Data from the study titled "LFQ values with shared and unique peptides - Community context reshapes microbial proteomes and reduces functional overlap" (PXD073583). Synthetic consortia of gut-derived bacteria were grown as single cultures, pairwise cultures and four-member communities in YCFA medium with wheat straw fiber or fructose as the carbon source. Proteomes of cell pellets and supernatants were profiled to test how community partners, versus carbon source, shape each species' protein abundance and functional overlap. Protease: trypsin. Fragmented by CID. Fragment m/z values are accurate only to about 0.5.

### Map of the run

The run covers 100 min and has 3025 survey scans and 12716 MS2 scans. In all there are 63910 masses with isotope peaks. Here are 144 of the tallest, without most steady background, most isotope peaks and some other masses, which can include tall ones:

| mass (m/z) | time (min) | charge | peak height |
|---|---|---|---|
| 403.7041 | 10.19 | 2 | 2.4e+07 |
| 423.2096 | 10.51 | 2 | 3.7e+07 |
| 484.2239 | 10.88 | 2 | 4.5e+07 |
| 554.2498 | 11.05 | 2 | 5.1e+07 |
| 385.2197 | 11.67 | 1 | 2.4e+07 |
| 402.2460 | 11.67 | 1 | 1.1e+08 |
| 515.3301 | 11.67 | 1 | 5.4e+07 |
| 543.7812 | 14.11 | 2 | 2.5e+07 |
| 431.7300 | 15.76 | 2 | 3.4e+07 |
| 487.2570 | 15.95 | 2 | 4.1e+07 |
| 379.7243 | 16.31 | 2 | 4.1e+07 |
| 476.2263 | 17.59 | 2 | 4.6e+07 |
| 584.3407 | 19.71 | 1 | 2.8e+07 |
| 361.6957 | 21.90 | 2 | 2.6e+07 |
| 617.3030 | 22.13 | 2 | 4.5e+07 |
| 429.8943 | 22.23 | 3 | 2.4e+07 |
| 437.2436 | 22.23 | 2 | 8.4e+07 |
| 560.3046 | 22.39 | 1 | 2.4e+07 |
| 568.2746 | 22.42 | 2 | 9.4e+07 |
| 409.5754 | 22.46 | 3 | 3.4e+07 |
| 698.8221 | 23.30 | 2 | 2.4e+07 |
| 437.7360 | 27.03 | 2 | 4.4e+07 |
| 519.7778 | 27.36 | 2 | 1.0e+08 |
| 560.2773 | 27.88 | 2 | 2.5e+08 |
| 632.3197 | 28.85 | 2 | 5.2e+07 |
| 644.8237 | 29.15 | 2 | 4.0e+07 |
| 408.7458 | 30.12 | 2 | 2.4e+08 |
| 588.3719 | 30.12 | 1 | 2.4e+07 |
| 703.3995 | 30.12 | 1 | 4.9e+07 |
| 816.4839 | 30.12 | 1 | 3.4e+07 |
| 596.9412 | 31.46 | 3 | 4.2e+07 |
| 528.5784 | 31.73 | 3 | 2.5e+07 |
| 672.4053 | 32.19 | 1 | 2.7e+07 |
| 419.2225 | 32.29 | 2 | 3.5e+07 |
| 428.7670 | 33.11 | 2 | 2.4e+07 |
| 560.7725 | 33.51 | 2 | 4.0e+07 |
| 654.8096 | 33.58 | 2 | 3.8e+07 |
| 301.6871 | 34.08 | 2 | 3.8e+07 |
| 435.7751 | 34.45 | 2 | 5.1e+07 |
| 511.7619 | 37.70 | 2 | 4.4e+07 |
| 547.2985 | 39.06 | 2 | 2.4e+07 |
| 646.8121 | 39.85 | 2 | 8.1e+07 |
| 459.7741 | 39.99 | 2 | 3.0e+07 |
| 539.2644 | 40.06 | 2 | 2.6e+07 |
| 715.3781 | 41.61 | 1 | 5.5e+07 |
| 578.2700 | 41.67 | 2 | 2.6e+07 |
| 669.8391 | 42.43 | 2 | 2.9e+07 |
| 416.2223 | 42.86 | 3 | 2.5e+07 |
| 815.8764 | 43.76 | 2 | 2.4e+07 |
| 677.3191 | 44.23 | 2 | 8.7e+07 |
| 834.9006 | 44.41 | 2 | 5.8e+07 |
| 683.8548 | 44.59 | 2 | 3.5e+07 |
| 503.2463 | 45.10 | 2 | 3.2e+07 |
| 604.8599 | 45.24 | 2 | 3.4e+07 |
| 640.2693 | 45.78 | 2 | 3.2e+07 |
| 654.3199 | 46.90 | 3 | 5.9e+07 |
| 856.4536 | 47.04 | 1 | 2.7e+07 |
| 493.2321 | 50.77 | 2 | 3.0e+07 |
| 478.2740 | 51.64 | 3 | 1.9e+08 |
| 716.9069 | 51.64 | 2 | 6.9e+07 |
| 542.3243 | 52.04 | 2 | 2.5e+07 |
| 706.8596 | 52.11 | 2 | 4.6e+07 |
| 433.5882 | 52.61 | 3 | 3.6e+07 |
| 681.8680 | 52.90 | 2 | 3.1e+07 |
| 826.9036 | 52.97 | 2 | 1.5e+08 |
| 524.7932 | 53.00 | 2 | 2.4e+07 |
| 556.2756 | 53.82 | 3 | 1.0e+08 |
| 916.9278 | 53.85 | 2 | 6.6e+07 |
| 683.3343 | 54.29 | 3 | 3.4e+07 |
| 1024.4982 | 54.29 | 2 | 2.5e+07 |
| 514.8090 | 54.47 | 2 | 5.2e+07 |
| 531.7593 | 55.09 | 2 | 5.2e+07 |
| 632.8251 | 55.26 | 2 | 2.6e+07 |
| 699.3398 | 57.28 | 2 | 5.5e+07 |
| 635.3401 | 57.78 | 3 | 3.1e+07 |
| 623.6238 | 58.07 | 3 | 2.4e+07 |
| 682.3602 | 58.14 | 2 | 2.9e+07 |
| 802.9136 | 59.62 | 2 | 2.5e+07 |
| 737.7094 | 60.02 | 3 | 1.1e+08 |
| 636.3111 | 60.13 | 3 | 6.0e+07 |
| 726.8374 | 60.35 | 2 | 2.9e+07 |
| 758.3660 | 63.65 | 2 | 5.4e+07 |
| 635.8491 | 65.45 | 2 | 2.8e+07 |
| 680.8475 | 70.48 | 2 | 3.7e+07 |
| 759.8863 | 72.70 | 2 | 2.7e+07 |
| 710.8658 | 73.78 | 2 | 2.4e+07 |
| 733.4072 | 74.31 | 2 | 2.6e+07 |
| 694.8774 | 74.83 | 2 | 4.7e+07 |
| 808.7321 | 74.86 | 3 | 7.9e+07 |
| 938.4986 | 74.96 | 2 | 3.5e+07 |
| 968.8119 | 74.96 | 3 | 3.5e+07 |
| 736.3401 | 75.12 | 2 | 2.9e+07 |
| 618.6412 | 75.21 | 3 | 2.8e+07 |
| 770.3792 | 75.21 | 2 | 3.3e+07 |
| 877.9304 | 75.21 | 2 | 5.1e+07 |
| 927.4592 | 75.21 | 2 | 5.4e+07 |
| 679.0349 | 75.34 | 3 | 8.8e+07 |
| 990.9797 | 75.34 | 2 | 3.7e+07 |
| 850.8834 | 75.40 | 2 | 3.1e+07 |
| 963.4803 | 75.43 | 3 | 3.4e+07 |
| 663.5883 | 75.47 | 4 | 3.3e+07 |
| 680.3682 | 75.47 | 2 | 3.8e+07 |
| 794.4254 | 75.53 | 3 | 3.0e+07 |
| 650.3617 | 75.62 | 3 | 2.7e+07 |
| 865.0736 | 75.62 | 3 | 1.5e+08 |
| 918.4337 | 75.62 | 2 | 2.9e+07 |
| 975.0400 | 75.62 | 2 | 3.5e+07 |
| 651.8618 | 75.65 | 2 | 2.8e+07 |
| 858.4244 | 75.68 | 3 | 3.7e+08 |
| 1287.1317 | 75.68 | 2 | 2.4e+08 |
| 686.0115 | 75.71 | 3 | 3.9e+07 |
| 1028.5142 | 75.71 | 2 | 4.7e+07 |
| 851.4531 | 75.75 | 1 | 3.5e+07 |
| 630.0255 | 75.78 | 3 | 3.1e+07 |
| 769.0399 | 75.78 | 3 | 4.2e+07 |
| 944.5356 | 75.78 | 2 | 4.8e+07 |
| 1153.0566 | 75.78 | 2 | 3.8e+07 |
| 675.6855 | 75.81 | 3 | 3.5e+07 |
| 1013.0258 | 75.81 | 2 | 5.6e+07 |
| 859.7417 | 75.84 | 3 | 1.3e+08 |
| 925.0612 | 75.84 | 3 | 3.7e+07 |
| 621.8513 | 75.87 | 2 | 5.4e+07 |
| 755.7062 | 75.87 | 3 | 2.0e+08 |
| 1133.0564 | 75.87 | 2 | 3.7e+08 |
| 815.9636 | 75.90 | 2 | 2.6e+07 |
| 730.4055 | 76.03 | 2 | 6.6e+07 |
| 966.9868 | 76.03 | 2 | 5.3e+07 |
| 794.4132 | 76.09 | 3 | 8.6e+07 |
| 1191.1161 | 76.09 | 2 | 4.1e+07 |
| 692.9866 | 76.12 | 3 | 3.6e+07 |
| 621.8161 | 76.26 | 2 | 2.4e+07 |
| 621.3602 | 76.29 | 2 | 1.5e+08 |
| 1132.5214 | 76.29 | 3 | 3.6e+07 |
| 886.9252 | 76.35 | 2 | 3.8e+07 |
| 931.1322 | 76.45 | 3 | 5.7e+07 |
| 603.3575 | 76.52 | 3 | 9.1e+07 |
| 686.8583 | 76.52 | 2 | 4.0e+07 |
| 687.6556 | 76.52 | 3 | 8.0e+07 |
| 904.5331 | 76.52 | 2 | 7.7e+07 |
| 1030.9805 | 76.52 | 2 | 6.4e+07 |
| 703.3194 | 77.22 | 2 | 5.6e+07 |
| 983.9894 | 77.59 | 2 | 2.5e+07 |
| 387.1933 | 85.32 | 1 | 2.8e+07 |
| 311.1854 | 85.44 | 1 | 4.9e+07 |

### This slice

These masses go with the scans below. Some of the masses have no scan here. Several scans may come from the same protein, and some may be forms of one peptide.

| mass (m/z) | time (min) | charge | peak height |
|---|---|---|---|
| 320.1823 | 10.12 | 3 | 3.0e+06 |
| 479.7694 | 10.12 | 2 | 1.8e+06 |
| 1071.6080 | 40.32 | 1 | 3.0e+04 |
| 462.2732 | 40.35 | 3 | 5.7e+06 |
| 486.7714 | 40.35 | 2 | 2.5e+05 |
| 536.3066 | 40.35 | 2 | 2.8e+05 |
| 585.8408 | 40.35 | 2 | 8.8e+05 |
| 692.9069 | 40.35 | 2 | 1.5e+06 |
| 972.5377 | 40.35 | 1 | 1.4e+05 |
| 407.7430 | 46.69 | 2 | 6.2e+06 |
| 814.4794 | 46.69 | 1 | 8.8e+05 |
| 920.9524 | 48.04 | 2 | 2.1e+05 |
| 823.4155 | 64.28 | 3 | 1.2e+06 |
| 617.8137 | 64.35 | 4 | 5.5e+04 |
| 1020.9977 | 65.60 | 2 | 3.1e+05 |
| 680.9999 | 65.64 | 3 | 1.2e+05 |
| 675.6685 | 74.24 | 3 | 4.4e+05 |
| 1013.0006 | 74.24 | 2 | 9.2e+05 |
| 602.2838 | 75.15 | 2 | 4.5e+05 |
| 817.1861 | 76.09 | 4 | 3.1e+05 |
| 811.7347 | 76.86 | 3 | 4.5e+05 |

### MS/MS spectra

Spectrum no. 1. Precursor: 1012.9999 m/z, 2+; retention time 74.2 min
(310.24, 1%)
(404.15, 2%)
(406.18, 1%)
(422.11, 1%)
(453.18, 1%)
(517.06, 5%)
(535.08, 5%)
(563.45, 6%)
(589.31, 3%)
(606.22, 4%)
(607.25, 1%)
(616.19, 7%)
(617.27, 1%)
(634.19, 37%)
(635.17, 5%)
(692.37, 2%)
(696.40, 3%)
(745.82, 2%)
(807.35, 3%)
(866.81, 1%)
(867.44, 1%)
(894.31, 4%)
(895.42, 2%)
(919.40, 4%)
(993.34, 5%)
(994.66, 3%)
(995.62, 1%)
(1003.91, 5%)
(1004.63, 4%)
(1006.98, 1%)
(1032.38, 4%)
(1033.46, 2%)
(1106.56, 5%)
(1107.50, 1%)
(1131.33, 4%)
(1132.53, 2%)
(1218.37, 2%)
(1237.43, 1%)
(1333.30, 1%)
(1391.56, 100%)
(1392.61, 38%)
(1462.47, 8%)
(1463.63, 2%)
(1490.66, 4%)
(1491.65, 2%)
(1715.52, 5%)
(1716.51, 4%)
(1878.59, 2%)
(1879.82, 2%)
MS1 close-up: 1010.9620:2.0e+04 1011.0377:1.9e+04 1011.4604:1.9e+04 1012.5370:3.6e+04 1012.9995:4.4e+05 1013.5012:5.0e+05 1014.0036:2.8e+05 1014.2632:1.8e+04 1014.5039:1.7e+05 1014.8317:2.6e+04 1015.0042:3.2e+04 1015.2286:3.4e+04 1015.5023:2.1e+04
Peak identities: 1391.56 [y(13)], 1392.61 [y(13) iso1], 634.19 [b(5)], 1462.47 [b(13)], 616.19 [b(5)-H2O], 563.45 [y(5)], 993.34 [y(9)], 635.17 [b(5) iso1], 1003.91 [prec-H2O++], 1106.56 [y(10)], 517.06 [b(4)-H2O], 535.08 [b(4)], 919.40 [b(8)], 606.22 [a(5)], 1131.33 [b(10)], 894.31 [y(8)], 1490.66 [y(14)], 1032.38 [b(9)], 807.35 [y(7)], 696.40 [y(13)++], 1463.63 [b(13) iso1], 745.82 [y(14)++], 692.37 [y(6)], 1218.37 [b(11)], 1491.65 [y(14) iso1], 1033.46 [b(9) iso1], 895.42 [y(8) iso1], 617.27 [b(5)-H2O iso1], 1107.50 [y(10) iso1]
Plausible peptides: {"EYELVPGMIVSDEPGVYK": "99%"}
Protein: Xaa-Pro aminopeptidase (SAMN02745229_03737, A0A1M6EIM7, Butyrivibrio fibrisolvens)

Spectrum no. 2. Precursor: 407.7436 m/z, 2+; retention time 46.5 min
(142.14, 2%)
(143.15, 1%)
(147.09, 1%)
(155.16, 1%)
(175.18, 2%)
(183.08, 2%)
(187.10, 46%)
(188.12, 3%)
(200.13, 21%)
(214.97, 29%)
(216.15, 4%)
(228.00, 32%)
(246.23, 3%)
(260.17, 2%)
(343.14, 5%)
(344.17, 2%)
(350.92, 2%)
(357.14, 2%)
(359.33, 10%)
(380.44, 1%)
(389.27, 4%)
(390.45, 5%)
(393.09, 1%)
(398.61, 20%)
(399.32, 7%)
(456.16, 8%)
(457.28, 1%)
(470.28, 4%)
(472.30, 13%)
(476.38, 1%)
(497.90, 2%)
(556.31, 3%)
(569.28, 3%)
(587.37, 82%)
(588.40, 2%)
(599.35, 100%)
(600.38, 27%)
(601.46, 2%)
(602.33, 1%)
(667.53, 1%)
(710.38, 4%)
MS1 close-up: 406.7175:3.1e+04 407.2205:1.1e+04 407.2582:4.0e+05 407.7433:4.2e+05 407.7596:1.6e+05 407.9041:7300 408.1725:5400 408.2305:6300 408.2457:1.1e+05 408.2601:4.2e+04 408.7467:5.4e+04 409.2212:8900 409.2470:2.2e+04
Peak identities: 587.37 [y(5)], 228.00 [b(2)], 200.13 [a(2)], 398.61 [prec-H2O++], 472.30 [y(4)], 359.33 [y(3)], 456.16 [b(4)], 343.14 [b(3)], 246.23 [y(2)], 588.40 [y(5) iso1], 457.28 [b(4) iso1]
Plausible peptides: {"NLDILAR": "98%"}
Protein: Xaa-Pro aminopeptidase (SAMN02745229_03737, A0A1M6EIM7, Butyrivibrio fibrisolvens)

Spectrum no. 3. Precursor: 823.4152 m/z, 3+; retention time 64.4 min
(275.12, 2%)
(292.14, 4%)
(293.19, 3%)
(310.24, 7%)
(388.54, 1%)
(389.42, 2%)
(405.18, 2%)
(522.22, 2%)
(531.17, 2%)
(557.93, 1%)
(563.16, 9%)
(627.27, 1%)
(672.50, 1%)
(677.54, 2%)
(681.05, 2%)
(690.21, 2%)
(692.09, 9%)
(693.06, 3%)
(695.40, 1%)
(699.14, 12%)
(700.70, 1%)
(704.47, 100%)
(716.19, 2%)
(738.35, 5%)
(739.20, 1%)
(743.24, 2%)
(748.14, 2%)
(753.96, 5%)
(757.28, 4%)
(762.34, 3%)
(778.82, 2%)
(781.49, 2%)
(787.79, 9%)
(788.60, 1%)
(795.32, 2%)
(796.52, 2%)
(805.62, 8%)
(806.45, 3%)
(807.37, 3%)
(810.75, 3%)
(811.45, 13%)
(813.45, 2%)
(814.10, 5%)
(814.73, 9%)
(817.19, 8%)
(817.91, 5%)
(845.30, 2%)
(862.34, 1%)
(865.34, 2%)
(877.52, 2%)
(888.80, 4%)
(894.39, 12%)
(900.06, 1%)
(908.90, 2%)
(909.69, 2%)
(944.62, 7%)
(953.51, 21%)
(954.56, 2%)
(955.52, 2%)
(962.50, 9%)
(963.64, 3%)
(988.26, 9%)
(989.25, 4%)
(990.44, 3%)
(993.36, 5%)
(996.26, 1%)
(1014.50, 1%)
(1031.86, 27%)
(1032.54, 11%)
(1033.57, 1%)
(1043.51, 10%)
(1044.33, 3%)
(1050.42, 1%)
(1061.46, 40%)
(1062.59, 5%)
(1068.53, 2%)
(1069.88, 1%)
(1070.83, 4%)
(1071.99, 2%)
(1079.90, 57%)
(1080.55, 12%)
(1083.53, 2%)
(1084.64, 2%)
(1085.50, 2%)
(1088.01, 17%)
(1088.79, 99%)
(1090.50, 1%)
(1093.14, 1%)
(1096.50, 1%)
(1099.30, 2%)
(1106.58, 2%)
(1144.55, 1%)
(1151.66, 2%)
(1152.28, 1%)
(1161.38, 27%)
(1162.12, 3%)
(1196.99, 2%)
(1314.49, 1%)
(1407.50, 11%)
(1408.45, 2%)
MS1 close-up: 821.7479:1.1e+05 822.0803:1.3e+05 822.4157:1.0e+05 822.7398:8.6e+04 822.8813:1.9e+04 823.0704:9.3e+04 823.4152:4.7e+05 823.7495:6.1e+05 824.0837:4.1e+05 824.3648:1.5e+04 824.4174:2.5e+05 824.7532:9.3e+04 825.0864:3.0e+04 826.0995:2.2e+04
Against scan 1, the neutral mass is about 443.24 Da heavier. Shared peaks include scan 1's y(5), y(6), y(8) and y(9).
Peak identities: 704.47 [y(13)++], 1079.90 [b(20)++], 1061.46 [b(9)], 1161.38 [b(21)++ or y(21)-H2O++], 953.51 [b(17)++], 894.39 [y(8)], 1407.50 [y(13)], 1043.51 [b(9)-H2O], 787.79 [b(14)++], 563.16 [y(5)], 962.50 [b(8)], 692.09 [y(6)], 310.24 [y(2)], 753.96 [y(14)++], 1062.59 [b(9) iso1], 738.35 [b(13)++], 993.36 [y(9)], 292.14 [y(2)-H2O], 888.80 [b(16)++], 963.64 [b(8) iso1], 693.06 [y(6) iso1], 1044.33 [b(9)-H2O iso1], 531.17 [b(9)++], 1408.45 [y(13) iso1]
Plausible peptides: {"EGLKEYELVPGM(ox)IVSDEPGVYK": "99%"}
Protein: Xaa-Pro aminopeptidase (SAMN02745229_03737, A0A1M6EIM7, Butyrivibrio fibrisolvens)

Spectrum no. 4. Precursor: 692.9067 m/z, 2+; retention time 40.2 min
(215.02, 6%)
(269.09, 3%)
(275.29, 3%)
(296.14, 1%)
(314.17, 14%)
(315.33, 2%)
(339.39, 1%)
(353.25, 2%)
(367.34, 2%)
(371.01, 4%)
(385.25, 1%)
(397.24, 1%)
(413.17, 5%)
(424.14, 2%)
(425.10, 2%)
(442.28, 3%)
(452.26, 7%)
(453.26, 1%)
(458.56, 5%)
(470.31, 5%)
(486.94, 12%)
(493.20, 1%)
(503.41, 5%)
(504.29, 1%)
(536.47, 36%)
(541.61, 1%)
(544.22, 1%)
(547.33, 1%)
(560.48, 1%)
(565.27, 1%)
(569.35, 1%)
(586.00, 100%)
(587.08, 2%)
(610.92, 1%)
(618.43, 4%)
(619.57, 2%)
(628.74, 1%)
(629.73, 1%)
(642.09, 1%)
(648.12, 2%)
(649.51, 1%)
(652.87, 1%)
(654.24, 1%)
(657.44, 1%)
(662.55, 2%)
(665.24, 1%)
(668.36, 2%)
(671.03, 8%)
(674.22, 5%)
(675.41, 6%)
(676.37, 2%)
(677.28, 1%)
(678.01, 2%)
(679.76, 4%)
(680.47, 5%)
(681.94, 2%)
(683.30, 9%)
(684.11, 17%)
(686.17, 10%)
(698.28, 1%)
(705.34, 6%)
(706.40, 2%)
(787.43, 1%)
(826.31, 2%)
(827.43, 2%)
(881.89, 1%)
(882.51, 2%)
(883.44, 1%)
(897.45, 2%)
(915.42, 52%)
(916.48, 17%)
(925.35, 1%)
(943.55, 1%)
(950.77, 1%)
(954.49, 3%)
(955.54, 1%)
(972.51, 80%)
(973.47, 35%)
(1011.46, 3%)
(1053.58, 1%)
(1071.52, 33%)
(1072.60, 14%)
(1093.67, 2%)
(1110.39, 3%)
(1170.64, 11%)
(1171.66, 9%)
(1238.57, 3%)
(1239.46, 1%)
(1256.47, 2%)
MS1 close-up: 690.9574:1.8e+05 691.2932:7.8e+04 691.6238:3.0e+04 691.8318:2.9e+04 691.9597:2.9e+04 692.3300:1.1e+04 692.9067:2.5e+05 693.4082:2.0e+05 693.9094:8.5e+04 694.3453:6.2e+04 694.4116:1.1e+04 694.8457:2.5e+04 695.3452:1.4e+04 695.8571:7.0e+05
Peak identities: 586.00 [y(11)++], 972.51 [y(9)], 915.42 [y(8)], 536.47 [y(10)++], 973.47 [y(9) iso1], 1071.52 [y(10)], 916.48 [y(8) iso1], 684.11 [prec-H2O++], 1072.60 [y(10) iso1], 314.17 [b(3)], 486.94 [y(9)++], 1170.64 [y(11)], 1171.66 [y(11) iso1], 452.26 [b(5)-H2O], 215.02 [b(2)], 705.34 [y(6)], 413.17 [b(4)], 470.31 [b(5)], 503.41 [y(4)], 680.47 [b(7)], 618.43 [y(5)], 442.28 [a(5)], 275.29 [y(2)], 1238.57 [b(12)], 1011.46 [b(10)], 954.49 [y(9)-H2O], 882.51 [b(9)], 706.40 [y(6) iso1], 619.57 [y(5) iso1], 883.44 [b(9) iso1], 453.26 [b(5)-H2O iso1], 504.29 [y(4) iso1], 1239.46 [b(12) iso1], 955.54 [y(9)-H2O iso1]
Plausible peptides: {"TIVVGPISDEVKK": "99%"}
Protein: Xaa-Pro aminopeptidase (SAMN02745229_03737, A0A1M6EIM7, Butyrivibrio fibrisolvens)

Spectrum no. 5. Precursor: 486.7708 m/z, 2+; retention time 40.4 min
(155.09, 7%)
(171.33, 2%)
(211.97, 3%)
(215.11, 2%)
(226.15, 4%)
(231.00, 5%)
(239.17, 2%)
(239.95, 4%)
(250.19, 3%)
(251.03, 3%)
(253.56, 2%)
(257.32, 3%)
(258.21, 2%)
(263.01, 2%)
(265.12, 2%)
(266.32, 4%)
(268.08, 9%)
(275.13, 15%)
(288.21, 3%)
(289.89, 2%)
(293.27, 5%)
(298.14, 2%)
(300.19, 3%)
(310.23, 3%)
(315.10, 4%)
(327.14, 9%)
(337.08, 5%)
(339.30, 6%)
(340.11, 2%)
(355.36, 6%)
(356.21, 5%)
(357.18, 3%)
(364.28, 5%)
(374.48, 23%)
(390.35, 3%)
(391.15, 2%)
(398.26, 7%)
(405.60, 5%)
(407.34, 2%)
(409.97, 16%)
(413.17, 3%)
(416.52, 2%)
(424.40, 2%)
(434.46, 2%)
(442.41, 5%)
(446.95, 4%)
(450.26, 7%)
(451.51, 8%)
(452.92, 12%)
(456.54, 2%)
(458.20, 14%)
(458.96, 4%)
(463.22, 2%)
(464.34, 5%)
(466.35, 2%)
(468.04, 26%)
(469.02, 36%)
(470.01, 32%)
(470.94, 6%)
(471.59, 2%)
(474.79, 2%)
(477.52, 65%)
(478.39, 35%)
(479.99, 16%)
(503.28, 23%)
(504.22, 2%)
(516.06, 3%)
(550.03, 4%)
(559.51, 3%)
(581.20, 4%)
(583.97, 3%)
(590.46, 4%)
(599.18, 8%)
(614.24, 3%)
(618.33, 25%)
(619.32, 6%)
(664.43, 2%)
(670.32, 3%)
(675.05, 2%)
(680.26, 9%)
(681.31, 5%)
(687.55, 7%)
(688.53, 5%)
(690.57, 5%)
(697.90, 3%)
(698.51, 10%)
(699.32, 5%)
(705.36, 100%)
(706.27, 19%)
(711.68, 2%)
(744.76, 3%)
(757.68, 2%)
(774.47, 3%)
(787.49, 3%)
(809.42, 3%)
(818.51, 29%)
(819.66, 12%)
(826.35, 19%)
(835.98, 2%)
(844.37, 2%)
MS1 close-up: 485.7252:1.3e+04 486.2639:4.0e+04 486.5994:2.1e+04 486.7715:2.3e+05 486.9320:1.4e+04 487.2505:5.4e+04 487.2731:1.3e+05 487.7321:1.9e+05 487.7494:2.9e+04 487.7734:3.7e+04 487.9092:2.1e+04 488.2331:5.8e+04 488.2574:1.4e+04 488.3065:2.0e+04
Relative to scan 4, this peptide measures about 412.27 Da lighter. The two peak together, so the shorter may have broken off the longer in the ion source. Shared peaks include that scan's y(2), y(4), y(5) and y(6). Shifted by that mass: that scan's b(7) to 268.08 (b(3) here), b(10) to 599.18 (b(6) here), b(12) to 826.35 (b(8) here).
Peak identities: 705.36 [y(6)], 477.52 [prec-H2O++], 818.51 [y(7)], 618.33 [y(5)], 503.28 [y(4)], 374.48 [y(3)], 826.35 [b(8)], 706.27 [y(6) iso1], 409.97 [y(7)++], 275.13 [y(2)], 458.20 [y(8)++], 819.66 [y(7) iso1], 698.51 [b(7)], 680.26 [b(7)-H2O], 327.14 [a(4)], 268.08 [b(3)], 599.18 [b(6)], 155.09 [b(2)], 619.32 [y(5) iso1], 681.31 [b(7)-H2O iso1], 337.08 [b(4)-H2O], 699.32 [b(7) iso1], 581.20 [b(6)-H2O], 809.42 [b(8)-NH3], 250.19 [b(3)-H2O], 504.22 [y(4) iso1]
Plausible peptides: {"GPISDEVKK": "99%"}
Protein: Xaa-Pro aminopeptidase (SAMN02745229_03737, A0A1M6EIM7, Butyrivibrio fibrisolvens)

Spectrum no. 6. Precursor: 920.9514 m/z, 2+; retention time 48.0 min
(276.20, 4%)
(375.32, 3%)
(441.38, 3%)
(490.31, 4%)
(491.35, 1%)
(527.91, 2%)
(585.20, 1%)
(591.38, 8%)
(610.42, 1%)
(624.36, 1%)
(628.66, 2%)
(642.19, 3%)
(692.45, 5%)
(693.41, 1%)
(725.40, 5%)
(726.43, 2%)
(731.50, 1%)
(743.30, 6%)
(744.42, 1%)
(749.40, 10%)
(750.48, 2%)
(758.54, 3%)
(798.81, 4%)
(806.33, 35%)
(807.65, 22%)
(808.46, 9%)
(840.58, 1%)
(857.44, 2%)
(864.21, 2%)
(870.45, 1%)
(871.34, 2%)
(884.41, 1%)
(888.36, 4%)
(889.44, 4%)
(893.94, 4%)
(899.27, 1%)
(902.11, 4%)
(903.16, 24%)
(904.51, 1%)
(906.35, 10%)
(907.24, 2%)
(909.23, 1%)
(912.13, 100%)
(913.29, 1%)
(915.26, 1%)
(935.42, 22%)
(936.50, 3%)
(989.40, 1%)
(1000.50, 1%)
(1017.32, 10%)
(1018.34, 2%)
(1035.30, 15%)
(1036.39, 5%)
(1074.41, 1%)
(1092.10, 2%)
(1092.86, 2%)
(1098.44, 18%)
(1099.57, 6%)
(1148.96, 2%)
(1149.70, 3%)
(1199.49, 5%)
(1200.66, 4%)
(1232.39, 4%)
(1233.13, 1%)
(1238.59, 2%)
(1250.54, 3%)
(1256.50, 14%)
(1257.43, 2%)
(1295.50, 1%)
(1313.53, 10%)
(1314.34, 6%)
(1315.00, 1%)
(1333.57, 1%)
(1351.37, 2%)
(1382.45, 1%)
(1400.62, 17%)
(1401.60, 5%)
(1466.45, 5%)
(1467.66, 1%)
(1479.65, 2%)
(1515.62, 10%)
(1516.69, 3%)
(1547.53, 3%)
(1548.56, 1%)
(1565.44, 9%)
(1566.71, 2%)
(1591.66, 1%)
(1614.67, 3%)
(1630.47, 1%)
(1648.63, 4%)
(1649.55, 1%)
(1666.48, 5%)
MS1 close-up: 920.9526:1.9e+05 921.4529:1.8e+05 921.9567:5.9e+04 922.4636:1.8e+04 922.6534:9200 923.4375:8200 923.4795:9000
Peak identities: 912.13 [prec-H2O++], 806.33 [y(8)], 807.65 [y(16)++], 935.42 [y(9)], 1098.44 [y(10)], 1400.62 [y(14)], 1035.30 [b(10)], 1256.50 [y(12)], 906.35 [b(9)], 1313.53 [y(13)], 1017.32 [b(10)-H2O], 749.40 [y(7)], 1515.62 [y(15)], 1565.44 [b(16)], 591.38 [y(5)], 1099.57 [y(10) iso1], 743.30 [b(8)], 1314.34 [y(13) iso1], 1466.45 [b(15)], 692.45 [y(6)], 725.40 [b(8)-H2O], 1401.60 [y(14) iso1], 1199.49 [y(11)], 1036.39 [b(10) iso1], 490.31 [y(4)], 888.36 [b(9)-H2O], 1200.66 [y(11) iso1], 276.20 [y(2)], 1232.39 [b(13)-H2O], 1648.63 [b(17)-H2O], 936.50 [y(9) iso1], 758.54 [y(15)++], 1516.69 [y(15) iso1], 1547.53 [b(16)-H2O], 642.19 [b(7)], 441.38 [b(4)], 1614.67 [y(16)], 1149.70 [b(12)], 1250.54 [b(13)], 375.32 [y(3)], 1018.34 [b(10)-H2O iso1], 907.24 [b(9) iso1], 1257.43 [y(12) iso1], 750.48 [y(7) iso1], 726.43 [b(8)-H2O iso1], 1548.56 [b(16)-H2O iso1], 1649.55 [b(17)-H2O iso1], 744.42 [b(8) iso1], 491.35 [y(4) iso1], 693.41 [y(6) iso1]
Plausible peptides: {"LLVDSGGTYEGGTTDVTR": "99%"}
Protein: Xaa-Pro aminopeptidase (SAMN02745229_03737, A0A1M6EIM7, Butyrivibrio fibrisolvens)

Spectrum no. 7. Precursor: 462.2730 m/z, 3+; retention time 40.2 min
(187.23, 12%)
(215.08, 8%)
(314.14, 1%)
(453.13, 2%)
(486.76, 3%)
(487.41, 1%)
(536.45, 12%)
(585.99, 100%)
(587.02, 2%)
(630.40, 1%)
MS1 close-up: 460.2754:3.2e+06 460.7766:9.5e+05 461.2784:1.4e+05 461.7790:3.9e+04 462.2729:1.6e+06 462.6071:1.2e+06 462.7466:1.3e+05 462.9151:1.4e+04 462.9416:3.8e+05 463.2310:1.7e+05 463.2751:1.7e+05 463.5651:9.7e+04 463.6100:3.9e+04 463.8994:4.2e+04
The same neutral mass as scan 4, in a different charge state and at about the same time. Recurring here: that scan's b(2), b(3), y(9)++, y(10)++ and y(11)++.
Peak identities: 585.99 [y(11)++], 536.45 [y(10)++], 187.23 [a(2)], 215.08 [b(2)], 486.76 [y(9)++], 314.14 [b(3)]
Plausible peptides: {"TIVVGPISDEVKK": "90%"}
Protein: Xaa-Pro aminopeptidase (SAMN02745229_03737, A0A1M6EIM7, Butyrivibrio fibrisolvens)

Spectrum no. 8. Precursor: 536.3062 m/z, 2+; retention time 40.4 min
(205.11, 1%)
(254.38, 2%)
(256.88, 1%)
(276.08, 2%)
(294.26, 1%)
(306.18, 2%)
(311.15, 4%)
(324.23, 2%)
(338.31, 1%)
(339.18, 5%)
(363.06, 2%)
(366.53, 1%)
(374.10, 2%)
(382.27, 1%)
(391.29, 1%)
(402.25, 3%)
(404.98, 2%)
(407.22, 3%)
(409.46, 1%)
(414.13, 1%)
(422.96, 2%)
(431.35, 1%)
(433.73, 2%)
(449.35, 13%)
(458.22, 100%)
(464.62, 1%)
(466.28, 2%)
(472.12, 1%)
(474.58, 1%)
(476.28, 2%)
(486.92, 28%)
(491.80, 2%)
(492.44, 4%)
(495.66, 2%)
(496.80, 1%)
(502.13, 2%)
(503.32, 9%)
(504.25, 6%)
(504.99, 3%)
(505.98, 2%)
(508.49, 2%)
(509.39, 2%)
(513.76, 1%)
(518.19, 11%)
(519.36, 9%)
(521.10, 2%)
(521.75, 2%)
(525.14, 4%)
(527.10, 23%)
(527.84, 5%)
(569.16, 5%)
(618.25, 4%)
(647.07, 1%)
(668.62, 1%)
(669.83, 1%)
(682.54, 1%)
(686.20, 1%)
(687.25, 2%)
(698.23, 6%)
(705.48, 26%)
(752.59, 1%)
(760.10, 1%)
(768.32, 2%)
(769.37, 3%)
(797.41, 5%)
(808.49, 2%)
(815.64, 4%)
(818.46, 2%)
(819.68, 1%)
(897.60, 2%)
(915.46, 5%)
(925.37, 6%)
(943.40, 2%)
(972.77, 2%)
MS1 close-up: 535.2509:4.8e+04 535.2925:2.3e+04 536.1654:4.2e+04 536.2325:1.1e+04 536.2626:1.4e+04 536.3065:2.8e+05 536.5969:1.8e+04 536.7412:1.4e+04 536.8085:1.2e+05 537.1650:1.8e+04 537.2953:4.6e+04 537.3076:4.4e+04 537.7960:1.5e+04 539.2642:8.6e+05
Relative to scan 5, this peptide measures about 99.07 Da heavier. The two peak together, so the shorter may have broken off the longer in the ion source. Shared peaks include that scan's y(3), y(4), y(5), y(6) and y(8)++. Shifted by that mass: that scan's b(6) to 698.23 (b(7) here), b(7) to 797.41 (b(8) here), b(8) to 925.37 (b(9) here).
Peak identities: 458.22 [y(8)++], 486.92 [y(9)++], 705.48 [y(6)], 527.10 [prec-H2O++], 449.35 [y(8)-H2O++], 503.32 [y(4)], 925.37 [b(9)], 698.23 [b(7)], 915.46 [y(8)], 339.18 [a(4)], 797.41 [b(8)], 569.16 [b(6)], 618.25 [y(5)], 769.37 [a(8)], 374.10 [y(3)]
Plausible peptides: {"VGPISDEVKK": "99%"}
Protein: Xaa-Pro aminopeptidase (SAMN02745229_03737, A0A1M6EIM7, Butyrivibrio fibrisolvens)

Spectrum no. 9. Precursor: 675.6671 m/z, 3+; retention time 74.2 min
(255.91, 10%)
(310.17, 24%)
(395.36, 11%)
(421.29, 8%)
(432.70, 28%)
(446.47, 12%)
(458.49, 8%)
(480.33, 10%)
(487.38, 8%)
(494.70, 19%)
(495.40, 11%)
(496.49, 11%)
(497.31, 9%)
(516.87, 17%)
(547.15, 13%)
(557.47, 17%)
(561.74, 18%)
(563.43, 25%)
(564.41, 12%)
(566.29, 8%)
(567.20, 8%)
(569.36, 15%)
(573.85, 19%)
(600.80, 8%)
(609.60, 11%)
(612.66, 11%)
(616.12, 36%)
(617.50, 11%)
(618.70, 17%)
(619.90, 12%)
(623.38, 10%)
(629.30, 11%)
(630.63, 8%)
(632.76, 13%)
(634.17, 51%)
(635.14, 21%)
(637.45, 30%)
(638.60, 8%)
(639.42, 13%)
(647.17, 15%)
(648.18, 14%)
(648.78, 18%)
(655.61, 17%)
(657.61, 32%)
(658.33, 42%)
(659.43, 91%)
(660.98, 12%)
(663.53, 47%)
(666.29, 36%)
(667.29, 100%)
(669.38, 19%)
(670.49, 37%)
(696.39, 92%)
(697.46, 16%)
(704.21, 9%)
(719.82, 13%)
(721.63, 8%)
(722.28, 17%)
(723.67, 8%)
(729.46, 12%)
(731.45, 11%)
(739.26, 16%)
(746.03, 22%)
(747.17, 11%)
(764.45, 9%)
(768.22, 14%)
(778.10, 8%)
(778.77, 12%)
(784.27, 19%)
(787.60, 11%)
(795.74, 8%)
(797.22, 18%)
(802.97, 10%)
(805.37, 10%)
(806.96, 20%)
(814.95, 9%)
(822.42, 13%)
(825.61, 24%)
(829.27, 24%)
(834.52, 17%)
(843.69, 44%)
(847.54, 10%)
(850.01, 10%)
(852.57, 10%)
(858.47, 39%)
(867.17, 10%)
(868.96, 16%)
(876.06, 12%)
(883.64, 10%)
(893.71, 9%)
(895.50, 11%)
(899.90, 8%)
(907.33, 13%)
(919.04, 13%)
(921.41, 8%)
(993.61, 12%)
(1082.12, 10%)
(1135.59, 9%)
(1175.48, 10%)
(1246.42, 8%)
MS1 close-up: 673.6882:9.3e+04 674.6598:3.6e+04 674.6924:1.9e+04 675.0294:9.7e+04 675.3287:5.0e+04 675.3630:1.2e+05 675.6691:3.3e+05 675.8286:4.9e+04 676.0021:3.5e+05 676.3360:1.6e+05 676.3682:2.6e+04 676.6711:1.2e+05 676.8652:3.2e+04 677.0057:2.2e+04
The same neutral mass as scan 1, at another charge and at about the same time. The peaks in common include scan 1's b(5), y(5), y(13)++ and y(14)++.
Peak identities: 667.29 [b(12)++], 696.39 [y(13)++], 634.17 [b(5)], 658.33 [b(12)-H2O++], 858.47 [b(16)++], 563.43 [y(5)], 310.17 [y(2)], 746.03 [y(14)++], 635.14 [b(5) iso1], 516.87 [b(9)++], 564.41 [y(5) iso1], 731.45 [b(6)], 867.17 [y(16)++], 566.29 [b(10)++]
Plausible peptides: {"EYELVPGMIVSDEPGVYK": "98%"}
Protein: Xaa-Pro aminopeptidase (SAMN02745229_03737, A0A1M6EIM7, Butyrivibrio fibrisolvens)

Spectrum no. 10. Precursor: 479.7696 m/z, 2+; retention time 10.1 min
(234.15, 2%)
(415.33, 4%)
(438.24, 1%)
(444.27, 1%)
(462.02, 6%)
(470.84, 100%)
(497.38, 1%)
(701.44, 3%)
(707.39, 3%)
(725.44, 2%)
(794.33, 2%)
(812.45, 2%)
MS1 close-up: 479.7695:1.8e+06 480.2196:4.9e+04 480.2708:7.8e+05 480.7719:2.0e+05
Peak identities: 470.84 [prec-H2O++], 415.33 [y(7)++], 701.44 [y(6)], 707.39 [b(6)-H2O], 794.33 [b(7)-H2O], 234.15 [y(2)], 725.44 [b(6)], 444.27 [y(4)]
Plausible peptides: {"EQTRPISK": "98%"}
Protein: Xaa-Pro aminopeptidase (SAMN02745229_03737, A0A1M6EIM7, Butyrivibrio fibrisolvens)

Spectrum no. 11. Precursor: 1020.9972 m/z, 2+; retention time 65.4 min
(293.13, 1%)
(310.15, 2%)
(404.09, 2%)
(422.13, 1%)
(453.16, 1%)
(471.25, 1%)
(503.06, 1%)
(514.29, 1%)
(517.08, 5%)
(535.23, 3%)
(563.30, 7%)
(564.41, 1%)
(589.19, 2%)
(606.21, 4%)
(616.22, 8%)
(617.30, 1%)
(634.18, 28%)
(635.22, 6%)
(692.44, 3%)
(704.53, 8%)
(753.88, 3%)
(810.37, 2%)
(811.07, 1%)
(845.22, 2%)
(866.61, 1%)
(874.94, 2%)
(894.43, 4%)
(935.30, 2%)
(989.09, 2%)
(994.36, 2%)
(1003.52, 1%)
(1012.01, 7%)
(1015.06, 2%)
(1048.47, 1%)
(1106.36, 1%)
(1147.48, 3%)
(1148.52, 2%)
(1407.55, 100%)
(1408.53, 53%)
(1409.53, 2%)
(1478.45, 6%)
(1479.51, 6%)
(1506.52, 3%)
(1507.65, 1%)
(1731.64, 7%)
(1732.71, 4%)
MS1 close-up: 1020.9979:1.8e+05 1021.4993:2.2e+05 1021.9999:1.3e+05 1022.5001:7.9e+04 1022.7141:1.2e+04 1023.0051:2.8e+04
Compared with scan 1, this peptide measures about 15.99 Da heavier. The peaks in common include that scan's b(4), b(5), y(5), y(6) and y(8). Moved by the same mass: that scan's b(8) to 935.30, b(9) to 1048.47, b(10) to 1147.48, b(13) to 1478.45, y(13) to 1407.55.
Peak identities: 1407.55 [y(13)], 1408.53 [y(13) iso1], 634.18 [b(5)], 704.53 [y(13)++], 616.22 [b(5)-H2O], 563.30 [y(5)], 1012.01 [prec-H2O++], 1731.64 [b(16)], 1478.45 [b(13)], 1479.51 [b(13) iso1], 635.22 [b(5) iso1], 517.08 [b(4)-H2O], 606.21 [a(5)], 1732.71 [b(16) iso1], 894.43 [y(8)], 753.88 [y(14)++], 535.23 [b(4)], 692.44 [y(6)], 1506.52 [y(14)], 1147.48 [b(10)], 935.30 [b(8)], 310.15 [y(2)], 1148.52 [b(10) iso1], 617.30 [b(5)-H2O iso1], 1048.47 [b(9)], 1507.65 [y(14) iso1], 564.41 [y(5) iso1]
Plausible peptides: {"EYELVPGM(ox)IVSDEPGVYK": "98%"}
Protein: Xaa-Pro aminopeptidase (SAMN02745229_03737, A0A1M6EIM7, Butyrivibrio fibrisolvens)

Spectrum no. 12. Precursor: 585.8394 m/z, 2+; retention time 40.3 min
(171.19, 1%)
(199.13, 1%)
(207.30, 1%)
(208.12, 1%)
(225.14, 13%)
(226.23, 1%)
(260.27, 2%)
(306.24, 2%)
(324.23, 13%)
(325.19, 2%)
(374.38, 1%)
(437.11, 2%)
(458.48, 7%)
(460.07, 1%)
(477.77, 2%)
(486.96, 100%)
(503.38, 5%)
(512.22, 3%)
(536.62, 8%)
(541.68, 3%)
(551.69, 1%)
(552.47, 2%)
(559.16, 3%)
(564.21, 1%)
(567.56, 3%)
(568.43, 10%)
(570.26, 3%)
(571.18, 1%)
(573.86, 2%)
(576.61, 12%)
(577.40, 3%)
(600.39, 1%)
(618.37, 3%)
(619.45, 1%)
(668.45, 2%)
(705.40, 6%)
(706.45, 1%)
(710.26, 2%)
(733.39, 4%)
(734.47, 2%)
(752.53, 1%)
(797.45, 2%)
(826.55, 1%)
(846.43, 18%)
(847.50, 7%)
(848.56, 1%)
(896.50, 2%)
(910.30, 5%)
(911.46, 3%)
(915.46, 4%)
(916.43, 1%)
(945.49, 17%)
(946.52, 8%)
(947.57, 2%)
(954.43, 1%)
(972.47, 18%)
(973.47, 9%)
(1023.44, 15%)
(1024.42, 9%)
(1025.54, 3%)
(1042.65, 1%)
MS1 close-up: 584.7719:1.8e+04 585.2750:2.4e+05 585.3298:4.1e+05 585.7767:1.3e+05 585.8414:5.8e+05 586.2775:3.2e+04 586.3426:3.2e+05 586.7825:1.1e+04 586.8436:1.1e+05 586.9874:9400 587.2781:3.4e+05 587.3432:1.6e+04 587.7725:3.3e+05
Relative to scan 8, the neutral mass is about 99.07 Da heavier. The two peak together, so the shorter may have broken off the longer in the ion source. Shared peaks include that scan's y(4), y(5), y(6), y(8), y(8)++ and y(9)++. Moved by the same mass: scan 8's b(8) to 896.50 (b(9) here).
Peak identities: 486.96 [y(9)++], 972.47 [y(9)], 576.61 [prec-H2O++], 973.47 [y(9) iso1], 458.48 [y(8)++], 705.40 [y(6)], 503.38 [y(4)], 915.46 [y(8)], 618.37 [y(5)], 896.50 [b(9)], 706.45 [y(6) iso1], 619.45 [y(5) iso1], 916.43 [y(8) iso1]
Plausible peptides: {"VVGPISDEVKK": "99%"}
Protein: Xaa-Pro aminopeptidase (SAMN02745229_03737, A0A1M6EIM7, Butyrivibrio fibrisolvens)

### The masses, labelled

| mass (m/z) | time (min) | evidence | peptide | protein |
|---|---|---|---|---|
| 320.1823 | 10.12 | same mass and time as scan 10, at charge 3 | EQTRPISK | Xaa-Pro aminopeptidase (A0A1M6EIM7) |
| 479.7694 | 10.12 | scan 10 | EQTRPISK | Xaa-Pro aminopeptidase (A0A1M6EIM7) |
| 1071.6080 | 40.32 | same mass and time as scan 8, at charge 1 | VGPISDEVKK | Xaa-Pro aminopeptidase (A0A1M6EIM7) |
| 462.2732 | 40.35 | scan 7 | TIVVGPISDEVKK | Xaa-Pro aminopeptidase (A0A1M6EIM7) |
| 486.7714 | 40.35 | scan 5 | GPISDEVKK | Xaa-Pro aminopeptidase (A0A1M6EIM7) |
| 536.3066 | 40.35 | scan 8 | VGPISDEVKK | Xaa-Pro aminopeptidase (A0A1M6EIM7) |
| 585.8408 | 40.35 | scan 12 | VVGPISDEVKK | Xaa-Pro aminopeptidase (A0A1M6EIM7) |
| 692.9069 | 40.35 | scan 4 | TIVVGPISDEVKK | Xaa-Pro aminopeptidase (A0A1M6EIM7) |
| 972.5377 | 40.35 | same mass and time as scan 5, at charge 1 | GPISDEVKK | Xaa-Pro aminopeptidase (A0A1M6EIM7) |
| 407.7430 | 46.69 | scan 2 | NLDILAR | Xaa-Pro aminopeptidase (A0A1M6EIM7) |
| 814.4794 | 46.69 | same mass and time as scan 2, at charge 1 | NLDILAR | Xaa-Pro aminopeptidase (A0A1M6EIM7) |
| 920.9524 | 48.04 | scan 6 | LLVDSGGTYEGGTTDVTR | Xaa-Pro aminopeptidase (A0A1M6EIM7) |
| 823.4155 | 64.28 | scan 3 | EGLKEYELVPGM(ox)IVSDEPGVYK | Xaa-Pro aminopeptidase (A0A1M6EIM7) |
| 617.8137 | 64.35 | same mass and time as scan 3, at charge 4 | EGLKEYELVPGM(ox)IVSDEPGVYK | Xaa-Pro aminopeptidase (A0A1M6EIM7) |
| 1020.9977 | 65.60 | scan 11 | EYELVPGM(ox)IVSDEPGVYK | Xaa-Pro aminopeptidase (A0A1M6EIM7) |
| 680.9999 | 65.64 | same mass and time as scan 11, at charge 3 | EYELVPGM(ox)IVSDEPGVYK | Xaa-Pro aminopeptidase (A0A1M6EIM7) |
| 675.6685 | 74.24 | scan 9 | EYELVPGMIVSDEPGVYK | Xaa-Pro aminopeptidase (A0A1M6EIM7) |
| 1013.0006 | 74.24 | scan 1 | EYELVPGMIVSDEPGVYK | Xaa-Pro aminopeptidase (A0A1M6EIM7) |
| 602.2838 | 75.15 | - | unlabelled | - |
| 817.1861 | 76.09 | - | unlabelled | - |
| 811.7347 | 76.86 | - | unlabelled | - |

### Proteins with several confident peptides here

- Scans 1, 2, 3, 4, 5, 6, 7, 8, 9, 10, 11 and 12: 9 peptides of Xaa-Pro aminopeptidase (SAMN02745229_03737, A0A1M6EIM7, Butyrivibrio fibrisolvens). These scans cover residues 412-442, 467-473, 510-531 and 611-618 of its 618 residues.